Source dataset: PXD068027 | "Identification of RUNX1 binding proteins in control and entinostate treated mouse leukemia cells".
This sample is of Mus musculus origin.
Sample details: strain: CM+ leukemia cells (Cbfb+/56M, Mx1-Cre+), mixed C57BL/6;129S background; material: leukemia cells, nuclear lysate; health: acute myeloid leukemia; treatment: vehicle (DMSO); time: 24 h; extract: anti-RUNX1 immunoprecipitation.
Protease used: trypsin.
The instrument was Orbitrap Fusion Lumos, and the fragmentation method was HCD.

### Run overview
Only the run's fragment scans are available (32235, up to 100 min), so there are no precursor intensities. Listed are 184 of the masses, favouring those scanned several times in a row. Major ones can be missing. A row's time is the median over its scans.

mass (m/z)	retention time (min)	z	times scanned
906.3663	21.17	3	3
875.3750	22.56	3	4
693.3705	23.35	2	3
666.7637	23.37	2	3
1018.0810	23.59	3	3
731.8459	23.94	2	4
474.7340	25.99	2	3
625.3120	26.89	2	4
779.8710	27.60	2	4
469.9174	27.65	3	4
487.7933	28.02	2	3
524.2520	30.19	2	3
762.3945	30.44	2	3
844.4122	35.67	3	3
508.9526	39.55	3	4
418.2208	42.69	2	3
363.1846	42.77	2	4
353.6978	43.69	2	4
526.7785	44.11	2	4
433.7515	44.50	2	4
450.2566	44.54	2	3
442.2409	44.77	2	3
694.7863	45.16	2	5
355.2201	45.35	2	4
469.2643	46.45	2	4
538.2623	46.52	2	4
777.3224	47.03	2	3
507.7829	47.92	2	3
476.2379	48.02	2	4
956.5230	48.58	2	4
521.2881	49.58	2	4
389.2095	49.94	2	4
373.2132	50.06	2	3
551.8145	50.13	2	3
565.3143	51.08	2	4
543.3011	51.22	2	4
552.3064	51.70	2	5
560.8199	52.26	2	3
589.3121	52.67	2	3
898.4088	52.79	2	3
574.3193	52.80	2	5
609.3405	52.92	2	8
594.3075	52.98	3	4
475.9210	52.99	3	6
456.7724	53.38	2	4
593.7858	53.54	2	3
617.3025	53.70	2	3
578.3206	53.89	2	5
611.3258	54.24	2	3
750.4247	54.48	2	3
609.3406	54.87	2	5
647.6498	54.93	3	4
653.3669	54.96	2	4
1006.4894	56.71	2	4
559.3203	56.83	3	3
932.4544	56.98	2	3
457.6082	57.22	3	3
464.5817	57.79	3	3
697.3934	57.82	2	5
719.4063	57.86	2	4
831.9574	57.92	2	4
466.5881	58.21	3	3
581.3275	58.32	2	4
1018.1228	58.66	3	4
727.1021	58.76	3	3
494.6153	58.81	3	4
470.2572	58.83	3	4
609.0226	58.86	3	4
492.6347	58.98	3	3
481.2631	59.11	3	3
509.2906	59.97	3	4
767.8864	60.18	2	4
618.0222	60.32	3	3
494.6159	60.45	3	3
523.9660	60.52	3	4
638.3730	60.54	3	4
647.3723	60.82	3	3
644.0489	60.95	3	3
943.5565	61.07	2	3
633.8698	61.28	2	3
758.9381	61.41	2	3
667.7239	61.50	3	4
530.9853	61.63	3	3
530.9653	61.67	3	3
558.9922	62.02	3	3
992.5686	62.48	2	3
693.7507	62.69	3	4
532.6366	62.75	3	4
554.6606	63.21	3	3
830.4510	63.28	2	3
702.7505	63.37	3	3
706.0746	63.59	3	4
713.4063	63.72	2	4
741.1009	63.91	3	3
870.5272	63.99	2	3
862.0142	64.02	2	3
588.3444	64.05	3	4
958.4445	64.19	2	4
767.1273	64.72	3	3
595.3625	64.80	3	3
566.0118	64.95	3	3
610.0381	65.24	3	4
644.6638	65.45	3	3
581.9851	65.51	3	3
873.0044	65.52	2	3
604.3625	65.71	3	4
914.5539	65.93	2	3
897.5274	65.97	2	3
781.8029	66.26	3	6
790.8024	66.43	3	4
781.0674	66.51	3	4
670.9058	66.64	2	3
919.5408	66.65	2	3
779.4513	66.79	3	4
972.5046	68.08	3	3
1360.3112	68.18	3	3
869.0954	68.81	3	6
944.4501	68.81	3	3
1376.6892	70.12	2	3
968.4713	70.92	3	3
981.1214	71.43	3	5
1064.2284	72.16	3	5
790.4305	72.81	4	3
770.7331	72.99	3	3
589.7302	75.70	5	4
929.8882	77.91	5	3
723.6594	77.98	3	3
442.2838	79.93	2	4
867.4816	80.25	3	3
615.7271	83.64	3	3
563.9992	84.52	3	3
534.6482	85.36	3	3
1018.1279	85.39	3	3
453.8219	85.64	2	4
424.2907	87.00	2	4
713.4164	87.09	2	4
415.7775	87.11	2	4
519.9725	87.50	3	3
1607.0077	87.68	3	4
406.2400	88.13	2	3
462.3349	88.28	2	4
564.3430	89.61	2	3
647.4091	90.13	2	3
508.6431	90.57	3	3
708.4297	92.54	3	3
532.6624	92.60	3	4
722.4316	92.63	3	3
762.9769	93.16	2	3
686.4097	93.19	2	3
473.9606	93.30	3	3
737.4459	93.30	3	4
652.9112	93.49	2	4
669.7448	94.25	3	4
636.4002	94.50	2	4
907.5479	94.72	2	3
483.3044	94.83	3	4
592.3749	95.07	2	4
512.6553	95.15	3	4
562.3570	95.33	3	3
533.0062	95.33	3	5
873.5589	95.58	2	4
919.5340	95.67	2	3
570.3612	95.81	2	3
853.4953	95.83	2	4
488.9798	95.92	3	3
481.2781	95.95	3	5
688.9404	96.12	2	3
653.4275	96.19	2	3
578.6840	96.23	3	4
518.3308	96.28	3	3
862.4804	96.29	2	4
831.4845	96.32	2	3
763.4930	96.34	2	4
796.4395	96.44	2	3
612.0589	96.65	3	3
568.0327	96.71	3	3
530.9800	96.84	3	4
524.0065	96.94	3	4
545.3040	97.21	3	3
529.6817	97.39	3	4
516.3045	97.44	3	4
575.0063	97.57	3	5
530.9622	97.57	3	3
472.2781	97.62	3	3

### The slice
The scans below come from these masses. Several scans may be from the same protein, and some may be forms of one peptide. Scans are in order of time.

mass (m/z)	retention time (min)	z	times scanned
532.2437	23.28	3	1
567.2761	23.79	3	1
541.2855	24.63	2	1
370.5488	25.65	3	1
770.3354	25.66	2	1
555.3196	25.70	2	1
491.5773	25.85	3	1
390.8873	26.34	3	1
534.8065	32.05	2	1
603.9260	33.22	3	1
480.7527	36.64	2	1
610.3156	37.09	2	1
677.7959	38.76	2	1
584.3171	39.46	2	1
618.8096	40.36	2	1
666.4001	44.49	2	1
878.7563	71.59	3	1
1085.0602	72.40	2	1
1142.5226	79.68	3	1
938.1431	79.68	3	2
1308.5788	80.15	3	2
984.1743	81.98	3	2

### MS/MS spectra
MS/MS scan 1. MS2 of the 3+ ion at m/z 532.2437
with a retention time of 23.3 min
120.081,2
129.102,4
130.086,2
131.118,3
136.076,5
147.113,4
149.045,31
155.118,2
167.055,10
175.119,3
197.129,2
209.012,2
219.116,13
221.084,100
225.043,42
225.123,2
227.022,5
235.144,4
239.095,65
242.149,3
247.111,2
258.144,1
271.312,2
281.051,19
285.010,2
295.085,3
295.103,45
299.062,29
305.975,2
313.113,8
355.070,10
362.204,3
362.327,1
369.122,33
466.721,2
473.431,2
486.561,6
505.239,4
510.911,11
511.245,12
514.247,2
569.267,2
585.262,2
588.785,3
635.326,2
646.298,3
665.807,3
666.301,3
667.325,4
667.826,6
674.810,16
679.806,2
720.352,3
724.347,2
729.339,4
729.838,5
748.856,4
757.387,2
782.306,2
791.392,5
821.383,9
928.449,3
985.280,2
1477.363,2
Fragment ions: y1 (147.113), y3 (362.204), y7 (791.392), y8 (928.449), y10(2+) (588.785), y11(2+) (646.298), y12(2+) (674.810), y13(2+) (724.347), b2 (247.111), y1-18 (129.102), y1-17 (130.086), y2-17 (258.144), y12-18(2+) (665.807), y12-17(2+) (666.301), a2 (219.116), precursor-64(3+) (510.911), imm F (120.081), precursor-64(3+) isotope (511.245)
Possible sequences:
- M[Oxidation]VGDFTHDQSVSQK [probable]

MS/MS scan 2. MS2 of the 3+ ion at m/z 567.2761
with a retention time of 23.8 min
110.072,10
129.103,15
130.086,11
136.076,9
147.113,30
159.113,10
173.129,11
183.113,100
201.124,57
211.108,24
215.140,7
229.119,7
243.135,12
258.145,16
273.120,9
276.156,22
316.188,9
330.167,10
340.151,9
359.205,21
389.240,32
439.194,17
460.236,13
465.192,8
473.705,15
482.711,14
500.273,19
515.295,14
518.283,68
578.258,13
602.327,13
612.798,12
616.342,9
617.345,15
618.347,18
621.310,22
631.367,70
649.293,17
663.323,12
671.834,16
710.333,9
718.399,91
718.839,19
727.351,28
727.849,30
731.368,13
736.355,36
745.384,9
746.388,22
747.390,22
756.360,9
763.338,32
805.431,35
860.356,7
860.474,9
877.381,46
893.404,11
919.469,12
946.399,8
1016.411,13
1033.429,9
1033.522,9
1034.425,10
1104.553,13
Fragment ions: y1 (147.113), y2 (276.156), y3 (389.240), y4 (518.283), y5 (631.367), y5(2+) (316.188), y6 (718.399), y7 (805.431), y8 (919.469), y8(2+) (460.236), y9 (1033.522), y10 (1104.553), y11(2+) (621.310), y12(2+) (671.834), y13(2+) (736.355), b2 (229.119), y1-18 (129.103), y1-17 (130.086), y2-18 (258.145), y4-18 (500.273), y11-17(2+) (612.798), y12-17(2+) (663.323), y13-18(2+) (727.351), y13-17(2+) (727.849), b2-18 (211.108), b3-18 (340.151), b5-18 (578.258), b6-18 (649.293), b7-18 (763.338), b8-18 (877.381), b8-18(2+) (439.194), b9-18(2+) (482.711), a2 (201.124), a3 (330.167), internal-IE-28 (215.140), internal-IE (243.135), imm H (110.072)
Possible sequences:
- EVETHANNSSIELEK [secure]

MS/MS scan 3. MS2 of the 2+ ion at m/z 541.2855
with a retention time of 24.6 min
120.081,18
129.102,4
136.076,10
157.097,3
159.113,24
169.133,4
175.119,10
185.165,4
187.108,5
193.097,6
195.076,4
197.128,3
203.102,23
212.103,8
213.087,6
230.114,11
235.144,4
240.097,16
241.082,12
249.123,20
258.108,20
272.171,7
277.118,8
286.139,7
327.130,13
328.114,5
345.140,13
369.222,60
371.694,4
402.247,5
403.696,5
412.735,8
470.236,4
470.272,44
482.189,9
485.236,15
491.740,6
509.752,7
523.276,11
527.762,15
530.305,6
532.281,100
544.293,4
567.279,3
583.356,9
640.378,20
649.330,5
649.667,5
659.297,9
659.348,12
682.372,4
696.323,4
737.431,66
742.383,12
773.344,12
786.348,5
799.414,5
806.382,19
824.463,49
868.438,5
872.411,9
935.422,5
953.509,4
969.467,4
Fragment ions: y1 (175.119), y2 (272.171), y3 (369.222), y4 (470.272), y5 (583.356), y6 (640.378), y7 (737.431), y8 (824.463), y8(2+) (412.735), y9 (953.509), b2 (258.108), b3 (345.140), b2-18 (240.097), b2-17 (241.082), b3-18 (327.130), b3-17 (328.114), b5-17 (482.189), b7-17 (696.323), a2 (230.114), precursor-18(2+) (532.281)
Possible sequences:
- QESPGITPPR [secure]

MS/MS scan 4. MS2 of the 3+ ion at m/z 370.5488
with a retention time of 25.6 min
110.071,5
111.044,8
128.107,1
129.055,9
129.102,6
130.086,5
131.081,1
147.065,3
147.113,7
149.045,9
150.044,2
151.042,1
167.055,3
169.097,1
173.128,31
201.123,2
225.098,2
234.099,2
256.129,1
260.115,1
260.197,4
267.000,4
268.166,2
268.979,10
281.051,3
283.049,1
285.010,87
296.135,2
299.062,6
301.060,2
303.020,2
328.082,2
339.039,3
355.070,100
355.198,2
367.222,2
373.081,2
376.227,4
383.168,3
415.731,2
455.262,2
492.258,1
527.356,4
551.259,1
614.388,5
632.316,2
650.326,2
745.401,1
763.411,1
Fragment ions: y1 (147.113), y2 (260.197), y5 (527.356), y6 (614.388), y7(2+) (376.227), y9(2+) (455.262), b2 (201.123), y1-18 (129.102), y1-17 (130.086), y7-18(2+) (367.222), a2 (173.128), imm H (110.071)
Possible sequences:
- SLGTHSPAVLK [secure]

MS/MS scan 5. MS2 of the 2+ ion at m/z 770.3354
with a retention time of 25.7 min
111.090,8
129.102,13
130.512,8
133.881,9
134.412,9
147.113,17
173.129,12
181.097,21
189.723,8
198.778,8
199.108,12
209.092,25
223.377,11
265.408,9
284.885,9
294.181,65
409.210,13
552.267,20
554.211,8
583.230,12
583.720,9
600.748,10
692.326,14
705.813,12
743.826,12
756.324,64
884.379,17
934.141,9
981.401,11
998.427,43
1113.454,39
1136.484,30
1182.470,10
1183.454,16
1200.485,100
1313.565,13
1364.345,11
Fragment ions: y1 (147.113), y2 (294.181), y4 (552.267), y6 (756.324), y7 (884.379), y8 (998.427), y9 (1113.454), y10 (1200.485), y10(2+) (600.748), y11 (1313.565), y12(2+) (705.813), y1-18 (129.102), y6-64 (692.326), y8-17 (981.401), y10-64 (1136.484), y10-18 (1182.470), y10-17 (1183.454), b2-18 (209.092), b4-18 (409.210), a2 (199.108)
Possible sequences:
- EPISDNQGM[Oxidation]EEFK [secure]

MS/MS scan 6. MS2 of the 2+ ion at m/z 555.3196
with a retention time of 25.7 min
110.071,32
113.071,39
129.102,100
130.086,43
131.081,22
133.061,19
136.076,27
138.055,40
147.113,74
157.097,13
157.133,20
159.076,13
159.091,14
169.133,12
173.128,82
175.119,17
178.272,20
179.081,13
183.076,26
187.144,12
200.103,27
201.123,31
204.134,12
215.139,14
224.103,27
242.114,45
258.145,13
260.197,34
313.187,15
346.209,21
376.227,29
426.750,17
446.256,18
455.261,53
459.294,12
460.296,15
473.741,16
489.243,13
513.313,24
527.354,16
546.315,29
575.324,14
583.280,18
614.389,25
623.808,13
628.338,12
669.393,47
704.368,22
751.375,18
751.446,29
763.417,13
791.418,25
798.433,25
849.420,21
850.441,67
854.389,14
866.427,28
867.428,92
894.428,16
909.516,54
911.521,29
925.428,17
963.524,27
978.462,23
Same neutral mass as scan 4, at another charge and at about the same time. Recurring here: scan 4's b2, y1, y2, y5, y6, y7(2+) and y9(2+).
Fragment ions: y1 (147.113), y2 (260.197), y5 (527.354), y6 (614.389), y7 (751.446), y7(2+) (376.227), y8(2+) (426.750), y9 (909.516), y9(2+) (455.261), b2 (201.123), b3 (258.145), b6 (583.280), b8 (751.375), b9 (850.441), b10 (963.524), y1-18 (129.102), y1-17 (130.086), y9-18(2+) (446.256), a2 (173.128), precursor-18(2+) (546.315), internal-GT-28 (131.081), internal-GT (159.076), imm H (110.071)
Possible sequences:
- SLGTHSPAVLK [secure]

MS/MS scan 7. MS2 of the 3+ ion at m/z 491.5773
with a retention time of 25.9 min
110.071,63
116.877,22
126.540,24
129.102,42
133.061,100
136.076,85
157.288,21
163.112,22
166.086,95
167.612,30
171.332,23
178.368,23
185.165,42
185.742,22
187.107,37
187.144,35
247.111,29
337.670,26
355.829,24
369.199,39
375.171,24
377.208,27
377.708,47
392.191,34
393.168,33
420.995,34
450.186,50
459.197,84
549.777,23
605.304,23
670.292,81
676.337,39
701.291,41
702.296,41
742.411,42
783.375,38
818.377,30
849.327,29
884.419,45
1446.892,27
Fragment ions: y3 (369.199), y6 (670.292), y7 (783.375), y7(2+) (392.191), y8 (884.419), y10(2+) (549.777), b2 (247.111), b3 (375.171), imm H (110.071)
Possible sequences:
- VM[Oxidation]QTLTLGEDHGR [secure]

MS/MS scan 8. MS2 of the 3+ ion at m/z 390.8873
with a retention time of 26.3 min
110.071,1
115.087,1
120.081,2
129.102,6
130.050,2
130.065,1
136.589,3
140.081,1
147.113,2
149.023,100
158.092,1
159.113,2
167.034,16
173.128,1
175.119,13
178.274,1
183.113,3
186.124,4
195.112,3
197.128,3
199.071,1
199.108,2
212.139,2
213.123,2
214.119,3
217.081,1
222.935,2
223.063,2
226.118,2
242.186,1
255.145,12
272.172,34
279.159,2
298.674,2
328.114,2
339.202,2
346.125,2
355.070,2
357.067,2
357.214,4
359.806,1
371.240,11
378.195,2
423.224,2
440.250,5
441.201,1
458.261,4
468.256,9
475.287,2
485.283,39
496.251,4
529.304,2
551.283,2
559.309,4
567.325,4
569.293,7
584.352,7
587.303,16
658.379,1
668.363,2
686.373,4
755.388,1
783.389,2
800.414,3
Fragment ions: y1 (175.119), y2 (272.172), y2(2+) (136.589), y3 (371.240), y3(2+) (186.124), y4 (485.283), y5 (584.352), b2 (242.186), b3 (357.214), b4 (458.261), b5 (587.303), b6 (686.373), b7 (800.414), y1-17 (158.092), y2-17 (255.145), y4-17 (468.256), y5-17 (567.325), b3-18 (339.202), b4-18 (440.250), b5-18 (569.293), b6-18 (668.363), b7-17 (783.389), a5 (559.309), a6 (658.379), internal-VP (197.128), internal-DT-18 (199.071), internal-VN (214.119), internal-DT (217.081), internal-DTE-18 (328.114), internal-DTE (346.125)
Possible sequences:
- KLDTEVNVPR [secure]

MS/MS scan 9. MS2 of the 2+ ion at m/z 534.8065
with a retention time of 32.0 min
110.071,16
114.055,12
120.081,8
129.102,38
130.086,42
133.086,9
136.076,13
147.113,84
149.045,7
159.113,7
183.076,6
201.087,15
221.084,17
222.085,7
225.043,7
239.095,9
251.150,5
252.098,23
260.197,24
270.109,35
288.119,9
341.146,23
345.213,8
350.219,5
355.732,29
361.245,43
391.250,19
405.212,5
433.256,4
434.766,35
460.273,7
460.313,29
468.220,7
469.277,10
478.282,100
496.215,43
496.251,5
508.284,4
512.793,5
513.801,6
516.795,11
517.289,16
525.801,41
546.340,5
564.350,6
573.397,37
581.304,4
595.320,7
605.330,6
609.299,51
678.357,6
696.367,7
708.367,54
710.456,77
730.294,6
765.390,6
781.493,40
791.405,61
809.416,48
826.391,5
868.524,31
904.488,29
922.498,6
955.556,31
Fragment ions: y1 (147.113), y2 (260.197), y3 (361.245), y4 (460.313), y5 (573.397), y6 (710.456), y6(2+) (355.732), y7 (781.493), y7(2+) (391.250), y8 (868.524), y8(2+) (434.766), y9 (955.556), y9(2+) (478.282), b1 (114.055), b2 (201.087), b3 (288.119), b5 (496.215), b6 (609.299), b7 (708.367), b8 (809.416), b8(2+) (405.212), b9 (922.498), y1-18 (129.102), y1-17 (130.086), y9-18(2+) (469.277), b2-18 (183.076), b3-18 (270.109), b4-18 (341.146), b8-18 (791.405), b9-18 (904.488), a5 (468.220), a6 (581.304), precursor-18(2+) (525.801), internal-HL (251.150), internal-HLV (350.219), imm H (110.071)
Possible sequences:
- [Acetyl]-ASSAHLVTIK [secure]

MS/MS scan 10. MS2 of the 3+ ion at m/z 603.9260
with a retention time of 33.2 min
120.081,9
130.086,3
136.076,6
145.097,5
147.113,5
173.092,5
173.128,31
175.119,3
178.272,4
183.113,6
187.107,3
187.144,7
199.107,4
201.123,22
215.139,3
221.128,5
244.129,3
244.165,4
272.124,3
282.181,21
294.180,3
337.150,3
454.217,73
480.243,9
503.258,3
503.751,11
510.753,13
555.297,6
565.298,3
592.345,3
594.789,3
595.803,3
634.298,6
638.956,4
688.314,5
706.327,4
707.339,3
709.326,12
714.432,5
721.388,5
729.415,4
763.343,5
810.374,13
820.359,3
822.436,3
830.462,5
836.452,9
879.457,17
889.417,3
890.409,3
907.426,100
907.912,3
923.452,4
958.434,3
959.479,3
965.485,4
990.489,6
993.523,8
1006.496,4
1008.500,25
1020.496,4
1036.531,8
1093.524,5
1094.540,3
Fragment ions: y1 (175.119), y4 (503.258), y5 (634.298), y6 (763.343), b2 (201.123), b2-18 (183.113), a2 (173.128)
Possible sequences:
- TVNEDVEEMEMEQAR [probable]

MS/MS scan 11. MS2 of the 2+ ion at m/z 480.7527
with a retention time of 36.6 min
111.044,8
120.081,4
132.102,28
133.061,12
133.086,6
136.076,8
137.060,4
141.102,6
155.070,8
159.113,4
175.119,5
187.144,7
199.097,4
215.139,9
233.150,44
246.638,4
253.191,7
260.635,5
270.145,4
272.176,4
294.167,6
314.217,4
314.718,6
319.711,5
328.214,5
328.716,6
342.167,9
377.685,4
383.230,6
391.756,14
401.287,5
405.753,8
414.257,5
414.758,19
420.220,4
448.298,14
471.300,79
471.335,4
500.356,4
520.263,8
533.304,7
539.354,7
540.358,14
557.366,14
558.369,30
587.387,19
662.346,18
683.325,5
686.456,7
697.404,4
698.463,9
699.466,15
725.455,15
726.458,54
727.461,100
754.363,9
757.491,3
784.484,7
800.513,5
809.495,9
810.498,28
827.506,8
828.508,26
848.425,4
Fragment ions: no ion series assigned
Possible sequences: unidentified

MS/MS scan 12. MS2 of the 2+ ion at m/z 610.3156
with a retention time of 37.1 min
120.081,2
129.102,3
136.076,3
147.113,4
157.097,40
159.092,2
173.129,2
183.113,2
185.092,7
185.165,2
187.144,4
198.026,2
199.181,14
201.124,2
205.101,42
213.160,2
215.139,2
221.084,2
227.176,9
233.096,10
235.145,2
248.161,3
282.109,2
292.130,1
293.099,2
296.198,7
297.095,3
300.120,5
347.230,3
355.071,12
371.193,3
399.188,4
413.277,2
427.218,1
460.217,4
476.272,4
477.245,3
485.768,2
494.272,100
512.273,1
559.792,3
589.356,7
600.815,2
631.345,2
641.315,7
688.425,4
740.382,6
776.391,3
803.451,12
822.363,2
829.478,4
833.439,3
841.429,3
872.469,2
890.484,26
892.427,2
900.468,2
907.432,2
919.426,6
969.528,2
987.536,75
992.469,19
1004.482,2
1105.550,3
Fragment ions: y1 (147.113), y2 (248.161), y3 (347.230), y4 (476.272), y5 (589.356), y6 (688.425), y7 (803.451), y8 (890.484), y9 (987.536), y9(2+) (494.272), y10(2+) (559.792), b2 (233.096), y1-18 (129.102), y8-18 (872.469), y9-18 (969.528), a2 (205.101), internal-PS-28 (157.097), internal-VT-28 (173.129), internal-VT-18 (183.113), internal-PS (185.092), internal-VL-28 (185.165), internal-VT (201.124), internal-VL (213.160), internal-PSD-18 (282.109), internal-PSD (300.120), internal-PSDV (399.188), internal-PSDVL (512.273), internal-PSDVLE (641.315)
Possible sequences:
- TMPSDVLEVTK [secure]

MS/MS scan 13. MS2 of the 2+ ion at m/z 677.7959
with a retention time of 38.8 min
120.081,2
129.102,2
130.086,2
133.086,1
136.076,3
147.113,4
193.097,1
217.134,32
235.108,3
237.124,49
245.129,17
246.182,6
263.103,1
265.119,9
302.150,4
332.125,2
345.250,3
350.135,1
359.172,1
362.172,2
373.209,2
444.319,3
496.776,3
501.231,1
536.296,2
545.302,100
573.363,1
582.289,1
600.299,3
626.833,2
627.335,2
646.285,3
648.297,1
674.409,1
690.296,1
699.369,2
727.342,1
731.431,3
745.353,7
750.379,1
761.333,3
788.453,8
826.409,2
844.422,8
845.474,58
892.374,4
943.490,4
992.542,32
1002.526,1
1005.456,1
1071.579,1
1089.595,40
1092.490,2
Fragment ions: y1 (147.113), y3 (373.209), y6 (690.296), y7 (761.333), y8 (892.374), y9 (1005.456), y10 (1092.490), b2 (263.103), b3 (350.135), y1-18 (129.102), y1-17 (130.086), b3-18 (332.125), a2 (235.108), imm F (120.081)
Possible sequences:
- DFSLMASDDPEK [probable]

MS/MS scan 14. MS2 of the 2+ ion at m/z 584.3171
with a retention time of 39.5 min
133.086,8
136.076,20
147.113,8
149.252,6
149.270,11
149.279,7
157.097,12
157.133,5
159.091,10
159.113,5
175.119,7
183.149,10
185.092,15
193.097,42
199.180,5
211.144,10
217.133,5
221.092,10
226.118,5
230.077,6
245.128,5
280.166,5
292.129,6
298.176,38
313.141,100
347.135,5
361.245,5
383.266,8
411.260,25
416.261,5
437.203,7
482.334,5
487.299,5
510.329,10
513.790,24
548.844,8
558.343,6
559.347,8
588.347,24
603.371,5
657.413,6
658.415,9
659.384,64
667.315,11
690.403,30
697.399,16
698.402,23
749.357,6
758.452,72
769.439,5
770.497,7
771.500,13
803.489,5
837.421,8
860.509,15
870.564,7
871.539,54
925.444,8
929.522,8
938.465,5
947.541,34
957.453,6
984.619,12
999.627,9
Fragment ions: y1 (147.113), y3 (361.245), y5 (603.371), y6 (690.403), y7 (803.489), y8 (860.509), y9 (947.541), b2 (221.092), y9-18 (929.522), b4-18 (347.135), a2 (193.097), imm Y (136.076)
Possible sequences:
- GYSGISLETLK [secure]
Probable second peptide in the scan: SPILVATAVAAR, 2+, precursor 584.86. Ions: y1 (175.119), b2 (185.092), b3 (298.176), b4 (411.260), y4 (416.261), y5 (487.299), b5 (510.329), y6 (588.347), y7 (659.384), y8 (758.452), y9 (871.539), y10 (984.619)

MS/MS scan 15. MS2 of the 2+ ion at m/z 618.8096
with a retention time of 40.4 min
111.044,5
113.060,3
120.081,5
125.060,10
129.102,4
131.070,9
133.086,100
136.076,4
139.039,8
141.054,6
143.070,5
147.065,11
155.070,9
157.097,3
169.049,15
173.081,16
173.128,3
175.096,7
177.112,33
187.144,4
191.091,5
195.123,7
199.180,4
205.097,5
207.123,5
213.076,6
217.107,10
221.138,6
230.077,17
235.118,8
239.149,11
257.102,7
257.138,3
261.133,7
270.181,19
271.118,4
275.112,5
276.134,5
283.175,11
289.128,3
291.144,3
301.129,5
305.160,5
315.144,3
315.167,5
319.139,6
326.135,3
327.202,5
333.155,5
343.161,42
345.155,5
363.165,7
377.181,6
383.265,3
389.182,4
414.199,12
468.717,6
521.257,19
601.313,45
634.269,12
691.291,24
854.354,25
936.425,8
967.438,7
Fragment ions: y6 (634.269), y7 (691.291), y8 (854.354), y9 (967.438), b2 (157.097), b3 (270.181), b4 (383.265), a2 (129.102), imm Y (136.076)
Possible sequences:
- GVLLYGPPGC[+45.9877]SK [probable]

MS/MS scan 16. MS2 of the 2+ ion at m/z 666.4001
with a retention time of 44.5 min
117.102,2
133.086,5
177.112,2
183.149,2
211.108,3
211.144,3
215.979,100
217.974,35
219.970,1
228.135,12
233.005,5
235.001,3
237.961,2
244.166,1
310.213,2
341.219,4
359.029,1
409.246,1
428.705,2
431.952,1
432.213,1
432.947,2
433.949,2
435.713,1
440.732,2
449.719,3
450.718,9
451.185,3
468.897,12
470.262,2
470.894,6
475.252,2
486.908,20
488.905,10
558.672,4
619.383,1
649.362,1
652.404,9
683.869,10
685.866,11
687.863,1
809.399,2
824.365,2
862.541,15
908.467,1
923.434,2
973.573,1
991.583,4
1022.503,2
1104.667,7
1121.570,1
Fragment ions: y2 (244.166), y6 (652.404), y8 (862.541), y9 (991.583), y10 (1104.667), b2 (228.135), b3 (341.219), b4 (470.262), y9-18 (973.573), b2-17 (211.108)
Possible sequences:
- VQLEPLPPLTPK [probable]

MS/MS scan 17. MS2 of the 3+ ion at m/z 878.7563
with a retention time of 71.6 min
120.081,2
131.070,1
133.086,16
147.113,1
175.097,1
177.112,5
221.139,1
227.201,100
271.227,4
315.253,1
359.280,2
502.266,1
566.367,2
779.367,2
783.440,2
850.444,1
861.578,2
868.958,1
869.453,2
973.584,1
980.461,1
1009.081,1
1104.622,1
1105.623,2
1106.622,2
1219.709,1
Fragment ions: y9 (980.461)
Possible sequences:
- AALPGMLSELDVDVNEGSLMELHGH [outside chance]

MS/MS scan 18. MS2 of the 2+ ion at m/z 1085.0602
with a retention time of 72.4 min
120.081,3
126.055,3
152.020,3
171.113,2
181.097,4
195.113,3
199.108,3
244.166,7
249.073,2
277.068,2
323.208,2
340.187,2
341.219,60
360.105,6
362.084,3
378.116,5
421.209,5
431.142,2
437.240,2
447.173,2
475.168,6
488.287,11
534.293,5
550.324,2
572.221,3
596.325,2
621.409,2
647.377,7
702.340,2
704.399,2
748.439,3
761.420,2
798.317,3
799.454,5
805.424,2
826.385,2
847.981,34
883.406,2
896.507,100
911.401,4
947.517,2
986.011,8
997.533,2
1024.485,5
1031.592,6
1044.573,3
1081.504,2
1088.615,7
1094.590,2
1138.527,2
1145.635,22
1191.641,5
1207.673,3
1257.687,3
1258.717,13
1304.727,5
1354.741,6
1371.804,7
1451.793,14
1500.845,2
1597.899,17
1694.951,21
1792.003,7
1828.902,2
Fragment ions: y2 (244.166), y3 (341.219), y4 (488.287), y6 (748.439), y9 (1031.592), y10 (1088.615), y11 (1145.635), y12 (1258.717), y13 (1371.804), y3-18 (323.208), imm F (120.081)
Possible sequences:
- VPPC[+45.9877]AAPDLLGGPSVFIFPPK picked at isotope +1 [probable]

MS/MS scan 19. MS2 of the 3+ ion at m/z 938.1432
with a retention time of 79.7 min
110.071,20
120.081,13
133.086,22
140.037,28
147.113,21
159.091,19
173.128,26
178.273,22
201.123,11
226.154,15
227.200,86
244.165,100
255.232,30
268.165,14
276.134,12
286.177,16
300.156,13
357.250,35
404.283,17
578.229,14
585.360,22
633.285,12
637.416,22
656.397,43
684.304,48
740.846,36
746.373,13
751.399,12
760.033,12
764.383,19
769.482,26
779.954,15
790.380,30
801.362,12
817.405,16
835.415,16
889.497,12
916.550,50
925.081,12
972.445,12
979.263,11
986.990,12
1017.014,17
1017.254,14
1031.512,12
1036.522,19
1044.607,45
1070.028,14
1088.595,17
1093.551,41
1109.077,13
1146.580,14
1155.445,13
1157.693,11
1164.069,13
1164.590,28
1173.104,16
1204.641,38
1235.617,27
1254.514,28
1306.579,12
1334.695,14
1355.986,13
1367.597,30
Fragment ions: y1 (147.113), y2 (244.165), y3 (357.250), y5 (585.360), y6 (656.397), y7 (769.482), y8 (916.550), y9 (1044.607), y10 (1157.693), b3 (286.177), b7 (764.383), b8 (835.415), y2-18 (226.154), b3-18 (268.165), b6-18 (633.285), b7-18 (746.373), b8-18 (817.405), internal-DLA (300.156), imm F (120.081)
Possible sequences:
- ALTYSDLASTAEDSETLQFLADILPK [probable]

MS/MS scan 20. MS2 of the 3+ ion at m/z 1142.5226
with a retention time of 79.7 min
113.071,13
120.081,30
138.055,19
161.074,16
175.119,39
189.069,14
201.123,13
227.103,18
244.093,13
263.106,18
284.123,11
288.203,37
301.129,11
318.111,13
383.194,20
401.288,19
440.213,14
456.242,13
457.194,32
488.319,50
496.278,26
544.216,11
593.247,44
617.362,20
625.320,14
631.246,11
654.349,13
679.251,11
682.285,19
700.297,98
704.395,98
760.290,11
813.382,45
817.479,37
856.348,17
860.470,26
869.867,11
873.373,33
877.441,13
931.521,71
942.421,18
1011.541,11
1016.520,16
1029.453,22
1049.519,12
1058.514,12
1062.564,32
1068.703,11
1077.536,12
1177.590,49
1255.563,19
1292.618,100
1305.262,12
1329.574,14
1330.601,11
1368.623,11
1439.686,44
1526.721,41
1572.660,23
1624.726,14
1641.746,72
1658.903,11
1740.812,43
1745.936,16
Fragment ions: y1 (175.119), y2 (288.203), y3 (401.288), y4 (488.319), y5 (617.362), y6 (704.395), y7 (817.479), y8 (931.521), y9 (1062.564), y10 (1177.590), y11 (1292.618), y12 (1439.686), y13 (1526.721), y14 (1641.746), y15 (1740.812), b2 (189.069), b3 (318.111), b7 (700.297), b8 (813.382), b9 (942.421), b10 (1029.453), b12 (1329.574), b14 (1572.660), y14-17 (1624.726), b7-18 (682.285), a2 (161.074), internal-LS (201.123), internal-EP (227.103), internal-NE (244.093), internal-PEG (284.123), internal-NW (301.129), internal-PEGV (383.194), internal-NEIV (456.242), internal-PEGVI (496.278), internal-NWNE (544.216), internal-PEGVIE (625.320), imm F (120.081)
Possible sequences:
- GMEPEGVIESNWNEIVDSFDDMNLSESLLR [secure]

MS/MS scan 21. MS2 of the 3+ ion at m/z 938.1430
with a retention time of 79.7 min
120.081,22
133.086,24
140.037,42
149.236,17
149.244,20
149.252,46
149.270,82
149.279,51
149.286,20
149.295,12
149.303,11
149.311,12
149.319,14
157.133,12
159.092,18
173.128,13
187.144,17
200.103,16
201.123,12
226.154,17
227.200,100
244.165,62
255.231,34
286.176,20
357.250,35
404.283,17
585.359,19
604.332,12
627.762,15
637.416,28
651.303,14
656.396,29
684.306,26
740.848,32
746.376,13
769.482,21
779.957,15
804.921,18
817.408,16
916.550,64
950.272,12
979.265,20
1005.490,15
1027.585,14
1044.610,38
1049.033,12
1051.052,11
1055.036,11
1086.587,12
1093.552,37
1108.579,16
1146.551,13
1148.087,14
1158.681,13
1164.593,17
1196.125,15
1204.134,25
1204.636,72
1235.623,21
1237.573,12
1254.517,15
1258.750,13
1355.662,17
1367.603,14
Same precursor as scan 19 and at about the same time. The peaks in common include scan 19's b3, y2, y3, y5, y6, y7, y8 and y9.
Fragment ions: y2 (244.165), y3 (357.250), y5 (585.359), y6 (656.396), y7 (769.482), y8 (916.550), y9 (1044.610), y11 (1258.750), b3 (286.176), b6 (651.303), y2-18 (226.154), y9-17 (1027.585), b7-18 (746.376), b8-18 (817.408), b10-18 (1005.490), a2 (157.133), imm F (120.081)
Possible sequences:
- ALTYSDLASTAEDSETLQFLADILPK [probable]

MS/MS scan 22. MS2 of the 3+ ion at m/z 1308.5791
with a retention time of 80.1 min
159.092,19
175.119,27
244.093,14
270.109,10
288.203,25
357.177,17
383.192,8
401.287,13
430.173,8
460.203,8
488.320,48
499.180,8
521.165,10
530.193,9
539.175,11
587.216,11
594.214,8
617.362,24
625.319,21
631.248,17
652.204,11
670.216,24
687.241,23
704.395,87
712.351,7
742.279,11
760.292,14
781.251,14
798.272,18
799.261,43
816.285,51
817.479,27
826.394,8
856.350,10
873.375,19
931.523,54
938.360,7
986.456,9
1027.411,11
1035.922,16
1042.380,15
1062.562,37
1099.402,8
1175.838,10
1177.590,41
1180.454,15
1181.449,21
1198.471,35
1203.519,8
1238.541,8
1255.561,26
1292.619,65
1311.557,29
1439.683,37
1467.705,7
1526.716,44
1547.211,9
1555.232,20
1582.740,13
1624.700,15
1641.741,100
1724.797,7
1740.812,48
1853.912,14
Against scan 20, this peptide measures about 498.17 Da heavier. Shared peaks include scan 20's y8, y9, y10, y11, y12, y13, y14 and y15. Shifted by that mass: that scan's b2 to 687.241 (b7 here), b3 to 816.285 (b8 here), b7 to 1198.471 (b12 here), b8 to 1311.557 (b13 here).
Fragment ions: y1 (175.119), y2 (288.203), y3 (401.287), y4 (488.320), y5 (617.362), y6 (704.395), y7 (817.479), y8 (931.523), y9 (1062.562), y10 (1177.590), y11 (1292.619), y12 (1439.683), y13 (1526.716), y14 (1641.741), y15 (1740.812), y16 (1853.912), b5 (499.180), b7 (687.241), b8 (816.285), b10 (1042.380), b11 (1099.402), b12 (1198.471), b13 (1311.557), b6-17 (539.175), b7-17 (670.216), b8-18 (798.272), b8-17 (799.261), b12-18 (1180.454), b12-17 (1181.449), internal-NE (244.093), internal-GPD (270.109), internal-NEI (357.177), internal-PEGV (383.192), internal-WNE (430.173), internal-PDGME (530.193), internal-PEGVIE (625.319), imm W (159.092)
Possible sequences:
- DNGPDGMEPEGVIESNWNEIVDSFDDMNLSESLLR [secure]

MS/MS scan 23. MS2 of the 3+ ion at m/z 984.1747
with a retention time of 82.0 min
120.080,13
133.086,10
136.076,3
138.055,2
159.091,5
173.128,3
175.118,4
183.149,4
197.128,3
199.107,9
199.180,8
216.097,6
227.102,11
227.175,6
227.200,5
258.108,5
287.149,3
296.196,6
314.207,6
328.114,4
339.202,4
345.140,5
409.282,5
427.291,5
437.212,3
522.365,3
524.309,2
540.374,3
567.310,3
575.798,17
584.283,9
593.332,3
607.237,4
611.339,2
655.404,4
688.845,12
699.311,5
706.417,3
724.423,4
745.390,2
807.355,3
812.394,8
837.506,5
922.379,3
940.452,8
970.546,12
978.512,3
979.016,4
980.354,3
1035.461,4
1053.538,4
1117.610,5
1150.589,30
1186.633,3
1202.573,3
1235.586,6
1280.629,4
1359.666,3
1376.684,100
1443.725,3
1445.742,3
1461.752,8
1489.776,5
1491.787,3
Fragment ions: y1 (175.118), y3 (437.212), y4 (584.283), y5 (699.311), y6 (812.394), y7 (940.452), y8 (1053.538), y9 (1150.589), y9(2+) (575.798), y11 (1376.684), y11(2+) (688.845), y12 (1489.776), y12(2+) (745.390), b2 (227.175), b3 (314.207), b4 (427.291), b5 (540.374), b6 (655.404), b9 (970.546), b10 (1117.610), b13 (1461.752), y11-17 (1359.666), b3-18 (296.196), b4-18 (409.282), b5-18 (522.365), b7-18 (724.423), b8-18 (837.506), b11-18 (1186.633), b13-18 (1443.725), a2 (199.180), internal-PE-28 (199.107), internal-SQ (216.097), internal-PE (227.102), internal-QE (258.108), internal-PLQ (339.202), internal-SQE (345.140), internal-PLQLD (567.310), imm F (120.080)
Possible sequences:
- ILSILDSIDFSQEIPEPLQLDFFDR [secure]

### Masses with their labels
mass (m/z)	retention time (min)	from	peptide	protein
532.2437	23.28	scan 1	M[Oxidation]VGDFTHDQSVSQK	Nup205
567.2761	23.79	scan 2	EVETHANNSSIELEK	Taok3
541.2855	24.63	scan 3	QESPGITPPR	Mki67
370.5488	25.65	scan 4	SLGTHSPAVLK	Mki67
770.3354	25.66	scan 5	EPISDNQGM[Oxidation]EEFK	Mki67
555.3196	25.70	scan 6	SLGTHSPAVLK	Mki67
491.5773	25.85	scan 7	VM[Oxidation]QTLTLGEDHGR	Mki67
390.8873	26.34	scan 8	KLDTEVNVPR	Mki67
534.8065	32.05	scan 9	[Acetyl]-ASSAHLVTIK	Mki67
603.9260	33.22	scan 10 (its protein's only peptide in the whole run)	TVNEDVEEMEMEQAR	Baz1a (rests on one peptide)
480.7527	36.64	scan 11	unknown	-
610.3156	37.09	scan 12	TMPSDVLEVTK	Eif4a1
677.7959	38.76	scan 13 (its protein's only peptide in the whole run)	DFSLMASDDPEK	Acap1 (rests on one peptide)
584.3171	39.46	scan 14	GYSGISLETLK	Hal
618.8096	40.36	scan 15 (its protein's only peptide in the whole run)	GVLLYGPPGC[+45.9877]SK	Afg2a (rests on one peptide)
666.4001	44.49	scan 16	VQLEPLPPLTPK	Tut7
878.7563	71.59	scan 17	AALPGMLSELDVDVNEGSLMELHGH (only a guess)	Nup205, if the peptide is right
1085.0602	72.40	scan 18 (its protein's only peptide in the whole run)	VPPC[+45.9877]AAPDLLGGPSVFIFPPK picked at isotope +1	Ig gamma-2A chain C region secreted form (P01864) (rests on one peptide)
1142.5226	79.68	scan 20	GMEPEGVIESNWNEIVDSFDDMNLSESLLR	Eif4a1
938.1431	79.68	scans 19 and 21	ALTYSDLASTAEDSETLQFLADILPK	Chrac1
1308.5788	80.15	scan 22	DNGPDGMEPEGVIESNWNEIVDSFDDMNLSESLLR	Eif4a1
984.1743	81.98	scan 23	ILSILDSIDFSQEIPEPLQLDFFDR	Nup205

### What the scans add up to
- Scans 1 and 23: 2 peptides of MKIAA0225 protein (Nup205, Q6ZQG1). These scans cover residues 992-1005 and 1241-1265 of its 2067 residues. Scan 17 may belong here too.
- Scans 3, 4, 5, 6, 7, 8 and 9: 6 peptides of Proliferation marker protein Ki-67 (Mki67, E9PVX6). These scans cover residues 2-11, 498-508, 521-530, 2345-2357, 2491-2500 and 2589-2601 of its 3177 residues.
- Scans 12, 20 and 22: 3 peptides of Eukaryotic initiation factor 4A-I (Eif4a1, P60843). These scans cover residues 11-45 and 215-225 of its 406 residues.